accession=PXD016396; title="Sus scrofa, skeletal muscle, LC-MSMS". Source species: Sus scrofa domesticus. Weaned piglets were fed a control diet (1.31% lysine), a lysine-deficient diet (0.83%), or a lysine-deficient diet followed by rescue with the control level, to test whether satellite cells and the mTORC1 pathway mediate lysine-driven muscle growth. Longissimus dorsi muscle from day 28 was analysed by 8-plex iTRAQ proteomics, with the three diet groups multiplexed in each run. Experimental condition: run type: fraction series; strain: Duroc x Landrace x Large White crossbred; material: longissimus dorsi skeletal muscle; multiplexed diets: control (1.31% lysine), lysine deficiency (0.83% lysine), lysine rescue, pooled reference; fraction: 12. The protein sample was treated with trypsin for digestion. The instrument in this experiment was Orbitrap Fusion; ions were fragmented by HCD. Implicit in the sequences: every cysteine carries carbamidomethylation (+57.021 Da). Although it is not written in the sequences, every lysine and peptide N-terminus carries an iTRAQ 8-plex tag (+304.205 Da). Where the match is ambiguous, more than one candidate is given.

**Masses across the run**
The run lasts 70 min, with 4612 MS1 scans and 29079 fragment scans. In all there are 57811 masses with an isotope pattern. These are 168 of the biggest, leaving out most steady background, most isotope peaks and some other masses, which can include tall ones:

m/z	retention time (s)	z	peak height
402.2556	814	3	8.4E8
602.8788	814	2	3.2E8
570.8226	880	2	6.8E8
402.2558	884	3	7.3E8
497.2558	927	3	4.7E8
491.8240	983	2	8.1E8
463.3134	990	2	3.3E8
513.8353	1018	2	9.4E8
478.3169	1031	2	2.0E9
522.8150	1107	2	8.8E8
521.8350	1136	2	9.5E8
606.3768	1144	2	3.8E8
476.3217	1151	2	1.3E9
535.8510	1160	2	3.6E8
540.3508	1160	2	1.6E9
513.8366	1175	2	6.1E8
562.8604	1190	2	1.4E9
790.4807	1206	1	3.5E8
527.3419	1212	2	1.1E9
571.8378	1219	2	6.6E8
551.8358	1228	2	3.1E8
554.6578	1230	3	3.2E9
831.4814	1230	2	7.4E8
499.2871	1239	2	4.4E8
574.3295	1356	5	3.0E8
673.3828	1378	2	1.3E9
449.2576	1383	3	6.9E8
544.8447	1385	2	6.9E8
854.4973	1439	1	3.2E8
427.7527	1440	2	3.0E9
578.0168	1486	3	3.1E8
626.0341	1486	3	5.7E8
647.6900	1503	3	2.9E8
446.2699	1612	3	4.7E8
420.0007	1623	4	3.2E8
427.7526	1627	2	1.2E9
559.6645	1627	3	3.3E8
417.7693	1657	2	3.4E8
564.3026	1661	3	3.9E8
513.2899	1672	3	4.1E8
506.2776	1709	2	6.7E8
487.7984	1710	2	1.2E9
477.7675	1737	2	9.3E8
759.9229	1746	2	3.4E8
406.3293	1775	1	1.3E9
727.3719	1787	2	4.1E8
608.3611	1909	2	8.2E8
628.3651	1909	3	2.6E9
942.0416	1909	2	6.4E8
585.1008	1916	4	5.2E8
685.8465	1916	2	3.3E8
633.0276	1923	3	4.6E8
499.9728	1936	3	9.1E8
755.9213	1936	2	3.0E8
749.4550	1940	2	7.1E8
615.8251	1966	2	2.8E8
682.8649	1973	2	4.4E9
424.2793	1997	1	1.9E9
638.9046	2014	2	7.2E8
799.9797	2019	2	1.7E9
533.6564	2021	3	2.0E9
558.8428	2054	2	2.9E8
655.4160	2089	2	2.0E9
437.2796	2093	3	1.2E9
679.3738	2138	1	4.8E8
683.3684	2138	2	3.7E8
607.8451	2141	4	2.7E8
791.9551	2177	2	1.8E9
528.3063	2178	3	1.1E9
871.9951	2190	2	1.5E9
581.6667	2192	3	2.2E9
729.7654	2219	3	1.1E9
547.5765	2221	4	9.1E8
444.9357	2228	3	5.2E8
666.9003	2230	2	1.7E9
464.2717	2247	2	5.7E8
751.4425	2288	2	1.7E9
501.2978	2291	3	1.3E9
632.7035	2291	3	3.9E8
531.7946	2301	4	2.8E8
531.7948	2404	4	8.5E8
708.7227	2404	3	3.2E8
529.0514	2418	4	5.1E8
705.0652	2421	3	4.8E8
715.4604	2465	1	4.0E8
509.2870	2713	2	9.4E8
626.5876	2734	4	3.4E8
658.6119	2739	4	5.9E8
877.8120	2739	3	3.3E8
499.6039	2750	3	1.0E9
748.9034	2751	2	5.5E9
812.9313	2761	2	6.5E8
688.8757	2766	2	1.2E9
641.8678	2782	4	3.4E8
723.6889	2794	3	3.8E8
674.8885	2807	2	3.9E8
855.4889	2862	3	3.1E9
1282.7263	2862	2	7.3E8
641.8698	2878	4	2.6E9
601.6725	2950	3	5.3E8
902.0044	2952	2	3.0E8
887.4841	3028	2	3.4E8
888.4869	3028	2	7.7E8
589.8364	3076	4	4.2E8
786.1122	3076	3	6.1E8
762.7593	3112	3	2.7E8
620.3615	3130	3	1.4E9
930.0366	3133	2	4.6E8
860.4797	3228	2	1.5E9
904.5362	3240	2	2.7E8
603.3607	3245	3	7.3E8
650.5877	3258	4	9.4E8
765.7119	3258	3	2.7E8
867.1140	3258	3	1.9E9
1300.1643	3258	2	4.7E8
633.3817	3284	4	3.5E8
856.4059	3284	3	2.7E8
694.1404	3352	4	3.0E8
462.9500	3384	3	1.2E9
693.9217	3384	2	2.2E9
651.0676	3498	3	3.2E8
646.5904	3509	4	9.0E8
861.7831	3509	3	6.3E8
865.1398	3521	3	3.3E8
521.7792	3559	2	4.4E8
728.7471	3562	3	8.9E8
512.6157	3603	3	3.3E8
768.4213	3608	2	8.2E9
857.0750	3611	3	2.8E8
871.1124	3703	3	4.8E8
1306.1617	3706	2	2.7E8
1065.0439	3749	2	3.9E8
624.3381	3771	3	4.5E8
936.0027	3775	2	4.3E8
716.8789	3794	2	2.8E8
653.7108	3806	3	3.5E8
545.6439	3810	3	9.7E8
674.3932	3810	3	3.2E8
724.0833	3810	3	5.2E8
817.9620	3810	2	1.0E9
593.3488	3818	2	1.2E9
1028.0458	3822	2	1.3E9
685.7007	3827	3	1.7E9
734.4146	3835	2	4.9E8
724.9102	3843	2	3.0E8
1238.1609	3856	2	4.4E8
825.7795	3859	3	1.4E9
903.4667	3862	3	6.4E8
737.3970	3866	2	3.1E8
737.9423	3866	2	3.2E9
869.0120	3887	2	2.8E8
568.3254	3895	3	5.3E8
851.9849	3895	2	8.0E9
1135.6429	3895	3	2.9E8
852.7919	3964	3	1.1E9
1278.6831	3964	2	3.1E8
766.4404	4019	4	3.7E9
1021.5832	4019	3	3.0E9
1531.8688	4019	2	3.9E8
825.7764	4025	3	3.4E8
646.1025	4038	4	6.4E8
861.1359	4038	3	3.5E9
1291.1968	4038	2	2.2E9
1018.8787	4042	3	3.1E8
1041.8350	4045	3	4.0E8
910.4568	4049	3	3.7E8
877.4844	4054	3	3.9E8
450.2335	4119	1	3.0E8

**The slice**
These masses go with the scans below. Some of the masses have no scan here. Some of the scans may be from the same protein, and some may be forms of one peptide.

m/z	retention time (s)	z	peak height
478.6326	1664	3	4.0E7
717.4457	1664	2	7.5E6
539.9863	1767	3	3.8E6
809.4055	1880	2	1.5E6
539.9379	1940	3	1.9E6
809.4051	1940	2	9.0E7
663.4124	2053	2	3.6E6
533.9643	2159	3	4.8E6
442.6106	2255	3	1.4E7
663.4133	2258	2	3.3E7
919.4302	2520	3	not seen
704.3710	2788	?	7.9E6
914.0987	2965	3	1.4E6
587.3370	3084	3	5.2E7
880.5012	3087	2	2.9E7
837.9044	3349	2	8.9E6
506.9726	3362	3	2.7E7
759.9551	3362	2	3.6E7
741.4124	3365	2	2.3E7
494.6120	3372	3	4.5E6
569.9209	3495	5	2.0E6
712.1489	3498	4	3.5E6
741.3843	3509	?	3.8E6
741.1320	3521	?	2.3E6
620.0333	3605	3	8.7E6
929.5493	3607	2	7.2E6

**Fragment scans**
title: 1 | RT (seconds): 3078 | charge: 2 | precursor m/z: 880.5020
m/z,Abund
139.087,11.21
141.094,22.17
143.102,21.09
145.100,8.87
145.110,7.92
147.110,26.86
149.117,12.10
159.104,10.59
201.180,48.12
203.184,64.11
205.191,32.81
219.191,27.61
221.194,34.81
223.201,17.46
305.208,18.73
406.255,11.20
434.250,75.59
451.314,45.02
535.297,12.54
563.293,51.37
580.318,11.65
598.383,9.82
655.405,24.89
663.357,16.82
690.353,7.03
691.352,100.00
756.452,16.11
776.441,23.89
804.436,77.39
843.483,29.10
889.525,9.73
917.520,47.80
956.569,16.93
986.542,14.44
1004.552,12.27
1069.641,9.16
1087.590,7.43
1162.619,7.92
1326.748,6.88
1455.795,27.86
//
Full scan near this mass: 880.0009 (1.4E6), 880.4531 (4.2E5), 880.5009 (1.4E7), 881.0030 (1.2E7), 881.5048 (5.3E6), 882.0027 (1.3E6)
Possible identities:
- EEQLLSTGFK (confidence 0.99)
Annotated peaks:
406.26: a1
434.25: b1
451.31: y1
535.30: a2
563.29: b2
598.38: y2
655.41: y3
663.36: a3
691.35: b3
756.45: y4
776.44: a4
804.44: b4
843.48: y5
889.53: a5
917.52: b5
956.57: y6
986.54: b6-H2O
1004.55: b6
1069.64: y7
1087.59: b7-H2O
1162.62: b8
1326.75: y9

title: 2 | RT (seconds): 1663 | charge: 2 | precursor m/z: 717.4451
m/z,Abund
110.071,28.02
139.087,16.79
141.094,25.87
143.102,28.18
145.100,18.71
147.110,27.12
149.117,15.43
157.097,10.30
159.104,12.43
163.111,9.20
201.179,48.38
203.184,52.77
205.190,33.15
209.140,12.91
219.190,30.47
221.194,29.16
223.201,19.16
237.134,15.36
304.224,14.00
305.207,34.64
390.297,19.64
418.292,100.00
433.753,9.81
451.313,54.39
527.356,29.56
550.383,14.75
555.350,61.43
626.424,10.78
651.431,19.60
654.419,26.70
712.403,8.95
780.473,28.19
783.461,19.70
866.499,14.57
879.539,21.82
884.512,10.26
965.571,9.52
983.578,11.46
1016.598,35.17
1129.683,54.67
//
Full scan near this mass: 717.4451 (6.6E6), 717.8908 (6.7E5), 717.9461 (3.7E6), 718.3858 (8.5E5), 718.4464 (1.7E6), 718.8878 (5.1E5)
Possible identities:
- LHVETVK (confidence 0.99)
Annotated peaks:
110.07: immonium H
209.14: int HV-CO
237.13: int HV
390.30: a1
418.29: b1
433.75: b5-H2O^2
451.31: y1
527.36: a2
550.38: y2
555.35: b2
626.42: a3
651.43: y3
654.42: b3
780.47: y4
783.46: b4
866.50: b5-H2O
879.54: y5
884.51: b5
965.57: b6-H2O
983.58: b6
1016.60: y6

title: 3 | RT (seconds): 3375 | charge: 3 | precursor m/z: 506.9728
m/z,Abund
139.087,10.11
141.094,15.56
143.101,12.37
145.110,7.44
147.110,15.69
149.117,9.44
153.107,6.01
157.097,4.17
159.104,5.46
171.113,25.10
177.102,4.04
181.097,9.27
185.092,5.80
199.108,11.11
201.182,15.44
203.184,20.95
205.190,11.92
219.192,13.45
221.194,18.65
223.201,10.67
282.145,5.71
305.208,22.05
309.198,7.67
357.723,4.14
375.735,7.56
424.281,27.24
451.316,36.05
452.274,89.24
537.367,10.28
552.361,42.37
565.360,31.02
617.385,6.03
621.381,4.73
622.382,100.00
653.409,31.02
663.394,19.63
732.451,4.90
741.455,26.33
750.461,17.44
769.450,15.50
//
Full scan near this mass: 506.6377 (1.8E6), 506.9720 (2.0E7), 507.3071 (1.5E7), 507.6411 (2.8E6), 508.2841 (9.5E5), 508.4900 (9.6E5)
Possible identities:
- FLGFPTTK (confidence 0.99)
Annotated peaks:
171.11: int LG
181.10: int PT-H2O
199.11: int PT
375.74: y4^2
424.28: a1
451.32: y1
452.27: b1
537.37: a2
552.36: y2
565.36: b2
622.38: b3
653.41: y3
732.45: y4-H2O
741.46: a4
750.46: y4
769.45: b4

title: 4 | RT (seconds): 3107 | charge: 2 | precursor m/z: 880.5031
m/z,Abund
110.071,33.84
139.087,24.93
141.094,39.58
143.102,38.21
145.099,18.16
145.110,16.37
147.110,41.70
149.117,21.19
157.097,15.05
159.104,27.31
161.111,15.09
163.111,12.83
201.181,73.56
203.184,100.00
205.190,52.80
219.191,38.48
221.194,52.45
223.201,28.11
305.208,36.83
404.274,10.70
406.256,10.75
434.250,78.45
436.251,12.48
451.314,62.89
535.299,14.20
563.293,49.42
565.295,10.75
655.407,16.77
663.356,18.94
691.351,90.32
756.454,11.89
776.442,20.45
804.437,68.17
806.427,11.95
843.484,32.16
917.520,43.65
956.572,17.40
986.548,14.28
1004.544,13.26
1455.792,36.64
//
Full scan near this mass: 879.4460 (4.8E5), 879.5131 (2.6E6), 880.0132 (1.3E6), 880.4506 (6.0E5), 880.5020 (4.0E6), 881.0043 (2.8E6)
The same precursor as scan 1 and at about the same time. The peaks in common include scan 1's b4, b5, b6, y1, y3, y4, y5 and y6.
Possible identities:
- EEQLLSTGFK (confidence 0.99)
Annotated peaks:
406.26: a1
434.25: b1
451.31: y1
535.30: a2
563.29: b2
655.41: y3
663.36: a3
691.35: b3
756.45: y4
776.44: a4
804.44: b4
843.48: y5
917.52: b5
956.57: y6
986.55: b6-H2O
1004.54: b6

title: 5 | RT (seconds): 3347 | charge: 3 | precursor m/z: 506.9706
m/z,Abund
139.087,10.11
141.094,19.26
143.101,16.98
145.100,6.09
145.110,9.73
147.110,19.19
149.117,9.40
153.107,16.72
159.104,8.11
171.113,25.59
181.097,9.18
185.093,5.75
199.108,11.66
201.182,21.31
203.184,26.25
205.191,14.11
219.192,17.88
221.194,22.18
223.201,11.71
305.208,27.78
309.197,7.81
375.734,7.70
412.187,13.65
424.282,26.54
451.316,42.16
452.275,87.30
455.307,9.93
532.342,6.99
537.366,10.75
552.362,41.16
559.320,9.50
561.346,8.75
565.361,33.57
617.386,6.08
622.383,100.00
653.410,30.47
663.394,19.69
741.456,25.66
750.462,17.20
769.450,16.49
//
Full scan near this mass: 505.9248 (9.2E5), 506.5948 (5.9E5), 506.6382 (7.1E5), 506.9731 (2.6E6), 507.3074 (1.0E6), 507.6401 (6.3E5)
The same precursor as scan 3 and at about the same time. Recurring here: that scan's b2, b3, b4, y1, y2, y3, y4 and y4^2.
Possible identities:
- FLGFPTTK (confidence 0.99)
Annotated peaks:
171.11: int LG
181.10: int PT-H2O
199.11: int PT
305.21: intact tag
375.73: y4^2
424.28: a1
451.32: y1
452.28: b1
537.37: a2
552.36: y2
565.36: b2
622.38: b3
653.41: y3
741.46: a4
750.46: y4
769.45: b4

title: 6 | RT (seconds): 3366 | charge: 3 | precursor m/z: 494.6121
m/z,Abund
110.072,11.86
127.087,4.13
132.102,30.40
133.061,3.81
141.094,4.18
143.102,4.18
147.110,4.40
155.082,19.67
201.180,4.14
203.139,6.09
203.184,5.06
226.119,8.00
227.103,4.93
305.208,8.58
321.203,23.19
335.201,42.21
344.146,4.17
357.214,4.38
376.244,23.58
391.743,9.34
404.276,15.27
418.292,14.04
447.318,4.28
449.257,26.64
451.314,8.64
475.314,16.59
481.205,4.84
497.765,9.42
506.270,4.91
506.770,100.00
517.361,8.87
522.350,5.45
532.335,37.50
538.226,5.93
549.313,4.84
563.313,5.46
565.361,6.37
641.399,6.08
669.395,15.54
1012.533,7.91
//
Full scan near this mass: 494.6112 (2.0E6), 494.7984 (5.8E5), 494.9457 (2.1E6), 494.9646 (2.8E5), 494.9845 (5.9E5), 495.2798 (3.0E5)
Possible identities:
- AVGHLDDLPGAL (confidence 0.99)
Annotated peaks:
110.07: immonium H
127.09: int PG-CO
132.10: y1
155.08: int PG
203.14: y2
226.12: int PGA
335.20: b4^2
344.15: int LDD
357.21: y4
376.24: b1
391.74: b5^2
447.32: a2
449.26: b6^2
475.31: b2
481.21: int HLDD
497.77: b7-H2O^2
506.77: b7^2
532.34: b3
563.31: b8^2
641.40: a4
669.40: b4
1012.53: b7

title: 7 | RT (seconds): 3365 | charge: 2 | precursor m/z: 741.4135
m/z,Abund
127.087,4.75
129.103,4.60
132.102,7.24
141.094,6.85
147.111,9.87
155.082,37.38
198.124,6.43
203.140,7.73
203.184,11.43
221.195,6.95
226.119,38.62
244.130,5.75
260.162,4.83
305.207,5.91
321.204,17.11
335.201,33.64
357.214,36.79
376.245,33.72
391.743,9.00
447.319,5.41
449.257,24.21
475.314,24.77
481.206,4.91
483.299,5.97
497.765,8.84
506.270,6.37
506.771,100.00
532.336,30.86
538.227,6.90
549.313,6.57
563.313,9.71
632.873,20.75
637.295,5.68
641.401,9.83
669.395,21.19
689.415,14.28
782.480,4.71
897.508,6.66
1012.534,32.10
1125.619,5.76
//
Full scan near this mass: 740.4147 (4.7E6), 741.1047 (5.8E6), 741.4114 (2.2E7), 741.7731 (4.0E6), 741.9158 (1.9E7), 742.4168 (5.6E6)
Same neutral mass as scan 6, in a different charge state and at about the same time. The peaks in common include that scan's b4, b6^2, b7, b7^2, b8^2, y1, y2 and y4.
Possible identities:
- AVGHLDDLPGAL (confidence 0.99)
Annotated peaks:
127.09: int PG-CO
132.10: y1
155.08: int PG
203.14: y2
226.12: int PGA
260.16: y3
357.21: y4
376.25: b1
447.32: a2
449.26: b6^2
475.31: b2
481.21: int HLDD
497.77: b7-H2O^2
506.77: b7^2
532.34: b3
563.31: b8^2
641.40: a4
669.40: b4
782.48: b5
897.51: b6
1012.53: b7
1125.62: b8

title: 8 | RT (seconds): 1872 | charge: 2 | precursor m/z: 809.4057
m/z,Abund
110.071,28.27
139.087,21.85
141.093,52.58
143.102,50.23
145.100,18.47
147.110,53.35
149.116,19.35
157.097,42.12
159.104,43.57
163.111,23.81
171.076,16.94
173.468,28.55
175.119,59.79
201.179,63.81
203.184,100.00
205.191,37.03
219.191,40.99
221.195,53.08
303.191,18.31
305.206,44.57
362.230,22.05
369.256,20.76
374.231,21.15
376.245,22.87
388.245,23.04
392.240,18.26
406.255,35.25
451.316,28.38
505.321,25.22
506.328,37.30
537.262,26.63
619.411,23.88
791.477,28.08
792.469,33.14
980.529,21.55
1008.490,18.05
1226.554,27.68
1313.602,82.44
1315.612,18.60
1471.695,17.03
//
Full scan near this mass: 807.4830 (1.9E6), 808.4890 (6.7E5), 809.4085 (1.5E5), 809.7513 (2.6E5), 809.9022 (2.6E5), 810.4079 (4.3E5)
Possible identities:
- SSMTQLESSTSR (confidence 0.90)
Annotated peaks:
175.12: y1
392.24: b1
537.26: y5
1008.49: y9
1226.55: y11

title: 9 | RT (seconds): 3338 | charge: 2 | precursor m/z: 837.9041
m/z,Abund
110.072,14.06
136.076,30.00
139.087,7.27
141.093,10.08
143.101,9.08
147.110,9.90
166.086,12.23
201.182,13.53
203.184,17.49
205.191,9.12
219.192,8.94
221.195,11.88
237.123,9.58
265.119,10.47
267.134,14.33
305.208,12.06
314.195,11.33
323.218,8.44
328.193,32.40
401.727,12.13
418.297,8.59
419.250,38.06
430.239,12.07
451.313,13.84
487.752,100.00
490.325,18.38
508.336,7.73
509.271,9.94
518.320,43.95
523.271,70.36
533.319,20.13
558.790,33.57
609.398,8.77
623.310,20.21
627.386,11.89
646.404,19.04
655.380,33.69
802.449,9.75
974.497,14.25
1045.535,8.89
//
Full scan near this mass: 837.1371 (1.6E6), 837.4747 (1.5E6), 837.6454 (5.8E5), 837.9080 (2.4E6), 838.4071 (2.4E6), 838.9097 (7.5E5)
Possible identities:
- NVHFGDAAEYTF (confidence 0.99)
Annotated peaks:
110.07: immonium H
136.08: immonium Y
166.09: y1
237.12: int YT-CO
265.12: int YT
267.13: y2
419.25: b1
487.75: b6^2
490.33: a2
518.32: b2
523.27: b7^2
558.79: b8^2
623.31: b9^2
627.39: a3
655.38: b3
802.45: b4
974.50: b6
1045.54: b7

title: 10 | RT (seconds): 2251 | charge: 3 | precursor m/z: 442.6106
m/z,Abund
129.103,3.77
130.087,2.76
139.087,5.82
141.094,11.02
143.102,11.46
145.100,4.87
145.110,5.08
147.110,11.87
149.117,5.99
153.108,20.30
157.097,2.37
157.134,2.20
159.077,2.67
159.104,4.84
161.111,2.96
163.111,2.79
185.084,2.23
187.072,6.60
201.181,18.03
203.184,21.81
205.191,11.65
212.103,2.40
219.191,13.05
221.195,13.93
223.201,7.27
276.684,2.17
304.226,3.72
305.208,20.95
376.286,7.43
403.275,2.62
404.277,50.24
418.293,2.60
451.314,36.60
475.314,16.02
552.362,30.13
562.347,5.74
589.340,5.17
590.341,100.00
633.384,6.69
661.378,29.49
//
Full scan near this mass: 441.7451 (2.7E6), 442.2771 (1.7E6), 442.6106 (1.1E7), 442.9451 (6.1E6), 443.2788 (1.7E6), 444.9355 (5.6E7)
Possible identities:
- VADALTK (confidence 0.95)
Annotated peaks:
187.07: int AD
276.68: y2^2
305.21: intact tag
376.29: a1
404.28: b1
451.31: y1
475.31: b2
552.36: y2
562.35: a3
590.34: b3
633.38: a4
661.38: b4

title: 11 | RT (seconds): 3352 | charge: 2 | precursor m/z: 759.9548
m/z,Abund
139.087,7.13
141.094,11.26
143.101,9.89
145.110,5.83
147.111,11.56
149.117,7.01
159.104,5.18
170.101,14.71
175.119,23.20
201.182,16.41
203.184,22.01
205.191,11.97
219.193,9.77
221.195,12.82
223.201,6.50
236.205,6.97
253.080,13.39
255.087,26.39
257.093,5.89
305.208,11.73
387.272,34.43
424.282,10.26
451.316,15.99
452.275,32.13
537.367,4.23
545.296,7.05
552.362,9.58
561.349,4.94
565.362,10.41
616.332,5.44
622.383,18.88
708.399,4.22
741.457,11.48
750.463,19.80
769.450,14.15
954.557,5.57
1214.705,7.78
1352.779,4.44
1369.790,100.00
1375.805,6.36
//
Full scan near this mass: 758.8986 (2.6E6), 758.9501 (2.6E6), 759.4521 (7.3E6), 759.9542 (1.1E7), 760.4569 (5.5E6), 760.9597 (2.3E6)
Same neutral mass as scan 3, in a different charge state and at about the same time. Shared peaks include that scan's b1, b2, b3, b4, y1, y2 and y4.
Possible identities:
- FLGFPTTK (confidence 0.99)
Annotated peaks:
424.28: a1
451.32: y1
452.28: b1
537.37: a2
552.36: y2
565.36: b2
622.38: b3
741.46: a4
750.46: y4
769.45: b4
954.56: y6

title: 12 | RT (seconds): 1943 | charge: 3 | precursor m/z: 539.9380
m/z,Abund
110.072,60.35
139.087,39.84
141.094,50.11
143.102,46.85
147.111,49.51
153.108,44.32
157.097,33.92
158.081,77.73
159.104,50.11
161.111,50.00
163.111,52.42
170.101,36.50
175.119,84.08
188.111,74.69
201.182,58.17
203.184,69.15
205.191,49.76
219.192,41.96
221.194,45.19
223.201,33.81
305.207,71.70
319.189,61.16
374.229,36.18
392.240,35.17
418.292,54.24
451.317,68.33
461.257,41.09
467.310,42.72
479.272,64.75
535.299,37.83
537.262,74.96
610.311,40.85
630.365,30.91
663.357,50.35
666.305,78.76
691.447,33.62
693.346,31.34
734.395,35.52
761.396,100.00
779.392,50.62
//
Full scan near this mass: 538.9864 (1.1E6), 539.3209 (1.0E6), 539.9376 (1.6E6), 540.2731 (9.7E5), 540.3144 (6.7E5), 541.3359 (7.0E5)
Same neutral mass as scan 8, in a different charge state. Shared peaks include scan 8's b1, y1 and y5.
Possible identities:
- SSMTQLESSTSR (confidence 0.99)
Annotated peaks:
175.12: y1
392.24: b1
461.26: b2-H2O
479.27: b2
537.26: y5
610.31: b3
666.31: y6
693.35: b4-H2O
779.39: y7

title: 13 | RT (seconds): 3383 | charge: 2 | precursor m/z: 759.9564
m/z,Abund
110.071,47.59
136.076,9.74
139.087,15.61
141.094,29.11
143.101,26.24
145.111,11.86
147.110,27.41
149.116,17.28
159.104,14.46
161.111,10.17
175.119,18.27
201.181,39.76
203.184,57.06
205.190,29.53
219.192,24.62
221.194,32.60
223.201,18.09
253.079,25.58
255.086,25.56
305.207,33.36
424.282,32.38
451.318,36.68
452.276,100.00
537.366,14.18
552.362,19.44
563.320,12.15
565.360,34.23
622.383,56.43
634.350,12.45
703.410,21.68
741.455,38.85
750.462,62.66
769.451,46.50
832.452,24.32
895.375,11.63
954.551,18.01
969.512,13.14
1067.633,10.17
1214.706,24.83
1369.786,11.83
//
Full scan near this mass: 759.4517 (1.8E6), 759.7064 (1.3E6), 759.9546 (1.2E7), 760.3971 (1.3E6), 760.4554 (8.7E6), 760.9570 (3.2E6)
Same neutral mass as scan 3, at another charge and at about the same time. Recurring here: scan 3's b1, b2, b3, b4, y1, y2 and y4.
Possible identities:
- FLGFPTTK (confidence 0.99)
Annotated peaks:
424.28: a1
451.32: y1
452.28: b1
537.37: a2
552.36: y2
565.36: b2
622.38: b3
741.46: a4
750.46: y4
769.45: b4
954.55: y6
1067.63: y7

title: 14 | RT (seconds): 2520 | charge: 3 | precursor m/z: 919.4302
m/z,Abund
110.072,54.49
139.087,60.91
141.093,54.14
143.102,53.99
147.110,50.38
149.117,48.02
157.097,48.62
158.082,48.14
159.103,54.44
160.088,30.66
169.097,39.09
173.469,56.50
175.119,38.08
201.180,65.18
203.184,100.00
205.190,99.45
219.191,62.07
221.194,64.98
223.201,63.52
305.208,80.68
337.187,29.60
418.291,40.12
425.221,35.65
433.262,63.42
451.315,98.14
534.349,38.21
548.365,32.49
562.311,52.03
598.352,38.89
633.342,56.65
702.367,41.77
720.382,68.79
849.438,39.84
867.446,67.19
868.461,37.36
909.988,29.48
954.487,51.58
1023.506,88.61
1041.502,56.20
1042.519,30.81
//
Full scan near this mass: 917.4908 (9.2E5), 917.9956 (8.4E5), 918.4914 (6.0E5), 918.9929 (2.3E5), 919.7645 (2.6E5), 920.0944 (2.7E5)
Possible identities:
- QEASFSSFSSSSASSM(ox)TEM(ox)K (confidence 0.90)
Annotated peaks:
433.26: b1
451.32: y1
534.35: y2-CH4SO
562.31: b2
598.35: y2
633.34: b3
702.37: b4-H2O
720.38: b4
849.44: b5-H2O
867.45: b5
954.49: b6
1023.51: b7-H2O
1041.50: b7

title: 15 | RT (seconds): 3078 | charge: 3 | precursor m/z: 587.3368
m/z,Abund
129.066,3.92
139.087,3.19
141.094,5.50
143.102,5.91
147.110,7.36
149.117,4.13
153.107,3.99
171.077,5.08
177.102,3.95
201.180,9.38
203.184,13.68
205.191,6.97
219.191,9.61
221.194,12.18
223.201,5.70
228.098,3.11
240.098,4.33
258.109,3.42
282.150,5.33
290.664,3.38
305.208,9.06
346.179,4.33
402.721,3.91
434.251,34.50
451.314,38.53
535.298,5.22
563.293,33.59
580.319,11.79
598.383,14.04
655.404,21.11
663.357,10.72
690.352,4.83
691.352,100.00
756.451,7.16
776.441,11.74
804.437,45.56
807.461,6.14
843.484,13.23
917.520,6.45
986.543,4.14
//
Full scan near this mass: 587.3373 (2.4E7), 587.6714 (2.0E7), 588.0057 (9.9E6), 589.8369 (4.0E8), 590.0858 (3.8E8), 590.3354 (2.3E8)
The same neutral mass as scan 1, at another charge and at about the same time. The peaks in common include that scan's b3, b4, b5, y1, y2, y3, y4 and y5.
Possible identities:
- EEQLLSTGFK (confidence 0.99)
Annotated peaks:
240.10: int EQ-H2O
258.11: int EQ
434.25: b1
451.31: y1
535.30: a2
563.29: b2
598.38: y2
655.40: y3
663.36: a3
691.35: b3
756.45: y4
776.44: a4
804.44: b4
843.48: y5
917.52: b5
986.54: b6-H2O

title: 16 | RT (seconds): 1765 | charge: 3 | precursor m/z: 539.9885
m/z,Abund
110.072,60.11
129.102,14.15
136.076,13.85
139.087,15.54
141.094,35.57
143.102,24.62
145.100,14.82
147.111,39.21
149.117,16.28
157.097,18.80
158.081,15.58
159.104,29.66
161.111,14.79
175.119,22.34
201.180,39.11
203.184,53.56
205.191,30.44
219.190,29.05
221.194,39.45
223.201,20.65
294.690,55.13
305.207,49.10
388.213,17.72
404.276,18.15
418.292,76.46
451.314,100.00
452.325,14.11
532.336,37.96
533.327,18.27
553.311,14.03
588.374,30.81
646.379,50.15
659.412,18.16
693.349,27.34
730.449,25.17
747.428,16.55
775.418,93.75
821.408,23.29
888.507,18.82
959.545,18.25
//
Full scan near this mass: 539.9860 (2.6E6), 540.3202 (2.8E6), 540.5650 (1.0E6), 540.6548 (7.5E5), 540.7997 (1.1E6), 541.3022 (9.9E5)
Possible identities:
- LNNEIAAHK (confidence 0.99)
Annotated peaks:
110.07: immonium H
294.69: y2^2
418.29: b1
451.31: y1
532.34: b2
588.37: y2
646.38: b3
659.41: y3
730.45: y4
747.43: a4
775.42: b4
888.51: b5
959.55: b6

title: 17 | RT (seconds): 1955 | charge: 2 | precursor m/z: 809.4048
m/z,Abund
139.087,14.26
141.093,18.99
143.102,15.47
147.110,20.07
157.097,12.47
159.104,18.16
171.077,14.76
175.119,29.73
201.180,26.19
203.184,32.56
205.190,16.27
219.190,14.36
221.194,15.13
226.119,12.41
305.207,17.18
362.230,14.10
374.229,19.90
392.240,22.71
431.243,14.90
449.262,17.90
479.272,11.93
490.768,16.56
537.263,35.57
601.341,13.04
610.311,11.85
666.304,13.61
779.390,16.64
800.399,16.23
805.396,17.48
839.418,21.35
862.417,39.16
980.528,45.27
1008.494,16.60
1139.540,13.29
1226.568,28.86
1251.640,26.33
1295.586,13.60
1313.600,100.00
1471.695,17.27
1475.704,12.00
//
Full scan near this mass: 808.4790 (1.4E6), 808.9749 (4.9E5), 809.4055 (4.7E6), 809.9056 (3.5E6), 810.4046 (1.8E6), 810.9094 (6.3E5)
The same precursor as scan 8. Shared peaks include scan 8's b1, y1, y5, y9 and y11.
Possible identities:
- SSMTQLESSTSR (confidence 0.99)
Annotated peaks:
175.12: y1
392.24: b1
479.27: b2
537.26: y5
610.31: b3
666.30: y6
779.39: y7
800.40: parent-H2O^2
839.42: b5
1008.49: y9
1139.54: y10
1226.57: y11

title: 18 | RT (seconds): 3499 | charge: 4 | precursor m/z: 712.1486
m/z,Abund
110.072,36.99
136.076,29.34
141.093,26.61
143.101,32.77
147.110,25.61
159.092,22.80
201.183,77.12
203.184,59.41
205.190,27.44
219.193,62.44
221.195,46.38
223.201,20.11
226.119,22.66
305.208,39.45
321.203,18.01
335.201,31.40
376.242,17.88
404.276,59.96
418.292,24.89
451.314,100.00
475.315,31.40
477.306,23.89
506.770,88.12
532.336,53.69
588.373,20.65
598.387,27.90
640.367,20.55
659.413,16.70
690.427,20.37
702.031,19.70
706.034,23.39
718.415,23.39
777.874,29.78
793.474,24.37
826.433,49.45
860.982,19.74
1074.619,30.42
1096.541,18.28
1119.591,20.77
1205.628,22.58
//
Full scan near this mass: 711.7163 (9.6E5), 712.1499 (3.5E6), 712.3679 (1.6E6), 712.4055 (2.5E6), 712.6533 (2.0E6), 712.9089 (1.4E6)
Compared with scan 6, this peptide measures about 1363.75 Da heavier. Shared peaks include scan 6's b2, b3, b4^2 and b7^2.
Possible identities:
- AVGHLDDLPGALSALSDLHAHK (confidence 0.90)
Annotated peaks:
110.07: immonium H
226.12: int PGA
305.21: intact tag
335.20: b4^2
451.31: y1
475.32: b2
506.77: b7^2
532.34: b3
588.37: y2
659.41: y3
860.98: y14^2

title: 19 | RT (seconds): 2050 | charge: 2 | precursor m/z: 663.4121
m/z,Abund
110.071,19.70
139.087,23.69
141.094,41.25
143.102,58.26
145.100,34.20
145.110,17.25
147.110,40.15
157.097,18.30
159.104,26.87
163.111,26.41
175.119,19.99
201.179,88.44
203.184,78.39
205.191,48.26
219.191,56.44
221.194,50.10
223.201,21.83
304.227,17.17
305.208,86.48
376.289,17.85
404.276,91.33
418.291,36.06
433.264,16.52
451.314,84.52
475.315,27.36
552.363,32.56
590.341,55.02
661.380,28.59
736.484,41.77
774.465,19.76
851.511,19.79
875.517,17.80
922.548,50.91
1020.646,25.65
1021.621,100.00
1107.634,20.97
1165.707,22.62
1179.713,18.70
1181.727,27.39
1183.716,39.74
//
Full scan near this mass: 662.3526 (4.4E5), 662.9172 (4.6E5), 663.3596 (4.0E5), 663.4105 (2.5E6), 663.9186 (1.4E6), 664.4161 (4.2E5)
The same neutral mass as scan 10, at another charge, but 3 min earlier. Recurring here: scan 10's b1, b2, b3, b4, y1 and y2.
Possible identities:
- VADALTK (confidence 0.99)
Annotated peaks:
376.29: a1
404.28: b1
451.31: y1
475.32: b2
552.36: y2
590.34: b3
661.38: b4
736.48: y4
774.47: b5
851.51: y5
875.52: b6
922.55: y6

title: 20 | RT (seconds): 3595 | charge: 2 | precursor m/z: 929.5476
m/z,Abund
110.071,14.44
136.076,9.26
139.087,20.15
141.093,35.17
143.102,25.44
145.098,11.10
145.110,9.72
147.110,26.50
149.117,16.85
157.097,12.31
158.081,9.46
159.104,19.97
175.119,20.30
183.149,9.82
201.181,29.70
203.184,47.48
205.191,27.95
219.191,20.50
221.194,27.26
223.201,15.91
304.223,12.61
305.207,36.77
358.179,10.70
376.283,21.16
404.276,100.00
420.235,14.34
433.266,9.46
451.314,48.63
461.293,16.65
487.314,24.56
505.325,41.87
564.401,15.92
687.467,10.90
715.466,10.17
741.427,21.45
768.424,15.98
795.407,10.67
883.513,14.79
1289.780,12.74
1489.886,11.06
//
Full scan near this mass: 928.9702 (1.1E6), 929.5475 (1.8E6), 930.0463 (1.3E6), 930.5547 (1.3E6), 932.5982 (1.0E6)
Possible identities:
- VTPIM(ox)ITSMLK (confidence 0.98)
Annotated peaks:
305.21: intact tag
358.18: int PIM(ox)
376.28: a1
404.28: b1
451.31: y1
487.31: b2-H2O
505.33: b2
564.40: y2
687.47: a4
715.47: b4
883.51: y5

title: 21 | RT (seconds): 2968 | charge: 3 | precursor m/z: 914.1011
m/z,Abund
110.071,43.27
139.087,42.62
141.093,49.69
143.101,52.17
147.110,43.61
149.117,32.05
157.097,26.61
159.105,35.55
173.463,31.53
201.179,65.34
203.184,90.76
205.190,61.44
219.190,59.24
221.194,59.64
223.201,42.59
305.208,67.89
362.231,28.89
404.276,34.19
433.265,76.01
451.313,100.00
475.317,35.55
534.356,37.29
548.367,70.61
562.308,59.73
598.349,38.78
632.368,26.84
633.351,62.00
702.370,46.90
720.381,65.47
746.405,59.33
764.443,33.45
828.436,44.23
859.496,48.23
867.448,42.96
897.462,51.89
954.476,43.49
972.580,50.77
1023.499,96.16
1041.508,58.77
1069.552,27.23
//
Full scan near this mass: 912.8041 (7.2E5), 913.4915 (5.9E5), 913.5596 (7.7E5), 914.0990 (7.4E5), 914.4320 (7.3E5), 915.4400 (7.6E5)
Compared with scan 14, the neutral mass is about 15.99 Da lighter. The peaks in common include scan 14's b2, b3, b4, b5, b6, b7, y1 and y2.
Possible identities:
- QEASFSSFSSSSASSMTEM(ox)K (confidence 0.99)
Annotated peaks:
305.21: intact tag
433.27: b1
451.31: y1
562.31: b2
598.35: y2
633.35: b3
702.37: b4-H2O
720.38: b4
764.44: y4-CH4SO
828.44: y4
867.45: b5
954.48: b6
1023.50: b7-H2O
1041.51: b7

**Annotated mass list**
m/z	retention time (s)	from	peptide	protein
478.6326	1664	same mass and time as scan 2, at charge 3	LHVETVK	Titin (A0A8D0VAN1)
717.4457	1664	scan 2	LHVETVK	Titin (A0A8D0VAN1)
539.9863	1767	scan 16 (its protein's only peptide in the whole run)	LNNEIAAHK	Leiomodin-3 (A0A4X1VCX9) (rests on one peptide)
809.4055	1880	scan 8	SSMTQLESSTSR	Titin (A0A8D0VAN1)
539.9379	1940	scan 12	SSMTQLESSTSR	Titin (A0A8D0VAN1)
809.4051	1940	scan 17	SSMTQLESSTSR	Titin (A0A8D0VAN1)
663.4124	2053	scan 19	VADALTK	HBA (or a close relative)
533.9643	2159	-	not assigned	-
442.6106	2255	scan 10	VADALTK	HBA (or a close relative)
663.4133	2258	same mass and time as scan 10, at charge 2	VADALTK	HBA (or a close relative)
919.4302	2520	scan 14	QEASFSSFSSSSASSM(ox)TEM(ox)K	Titin (A0A8D0VAN1)
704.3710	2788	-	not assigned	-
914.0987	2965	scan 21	QEASFSSFSSSSASSMTEM(ox)K	Titin (A0A8D0VAN1)
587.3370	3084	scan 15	EEQLLSTGFK	Titin (A0A8D0VAN1)
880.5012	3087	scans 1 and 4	EEQLLSTGFK	Titin (A0A8D0VAN1)
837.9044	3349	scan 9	NVHFGDAAEYTF	Titin (A0A8D0VAN1)
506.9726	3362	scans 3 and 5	FLGFPTTK	HBA (or a close relative)
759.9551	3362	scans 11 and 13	FLGFPTTK	HBA (or a close relative)
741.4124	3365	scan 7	AVGHLDDLPGAL	HBA (or a close relative)
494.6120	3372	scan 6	AVGHLDDLPGAL	HBA (or a close relative)
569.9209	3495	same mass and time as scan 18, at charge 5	AVGHLDDLPGALSALSDLHAHK	HBA (or a close relative)
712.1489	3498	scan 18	AVGHLDDLPGALSALSDLHAHK	HBA (or a close relative)
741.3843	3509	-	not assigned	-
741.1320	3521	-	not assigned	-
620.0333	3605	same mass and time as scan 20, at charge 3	VTPIM(ox)ITSMLK	Titin (A0A8D0VAN1)
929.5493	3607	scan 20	VTPIM(ox)ITSMLK	Titin (A0A8D0VAN1)

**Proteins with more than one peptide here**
- Scans 1, 2, 4, 8, 9, 12, 14, 15, 17, 20 and 21: 6 peptides of Titin (A0A8D0VAN1). These scans cover residues 2729-2735, 2905-2915, 2968-2979, 3214-3223, 26734-26753 and 26781-26792 of its 26898 residues.
- Scans 3, 5, 6, 7, 10, 11, 13, 18 and 19: 4 peptides of Hemoglobin subunit alpha (HBA, P01965). These scans cover residues 33-40 and 62-90 of its 141 residues.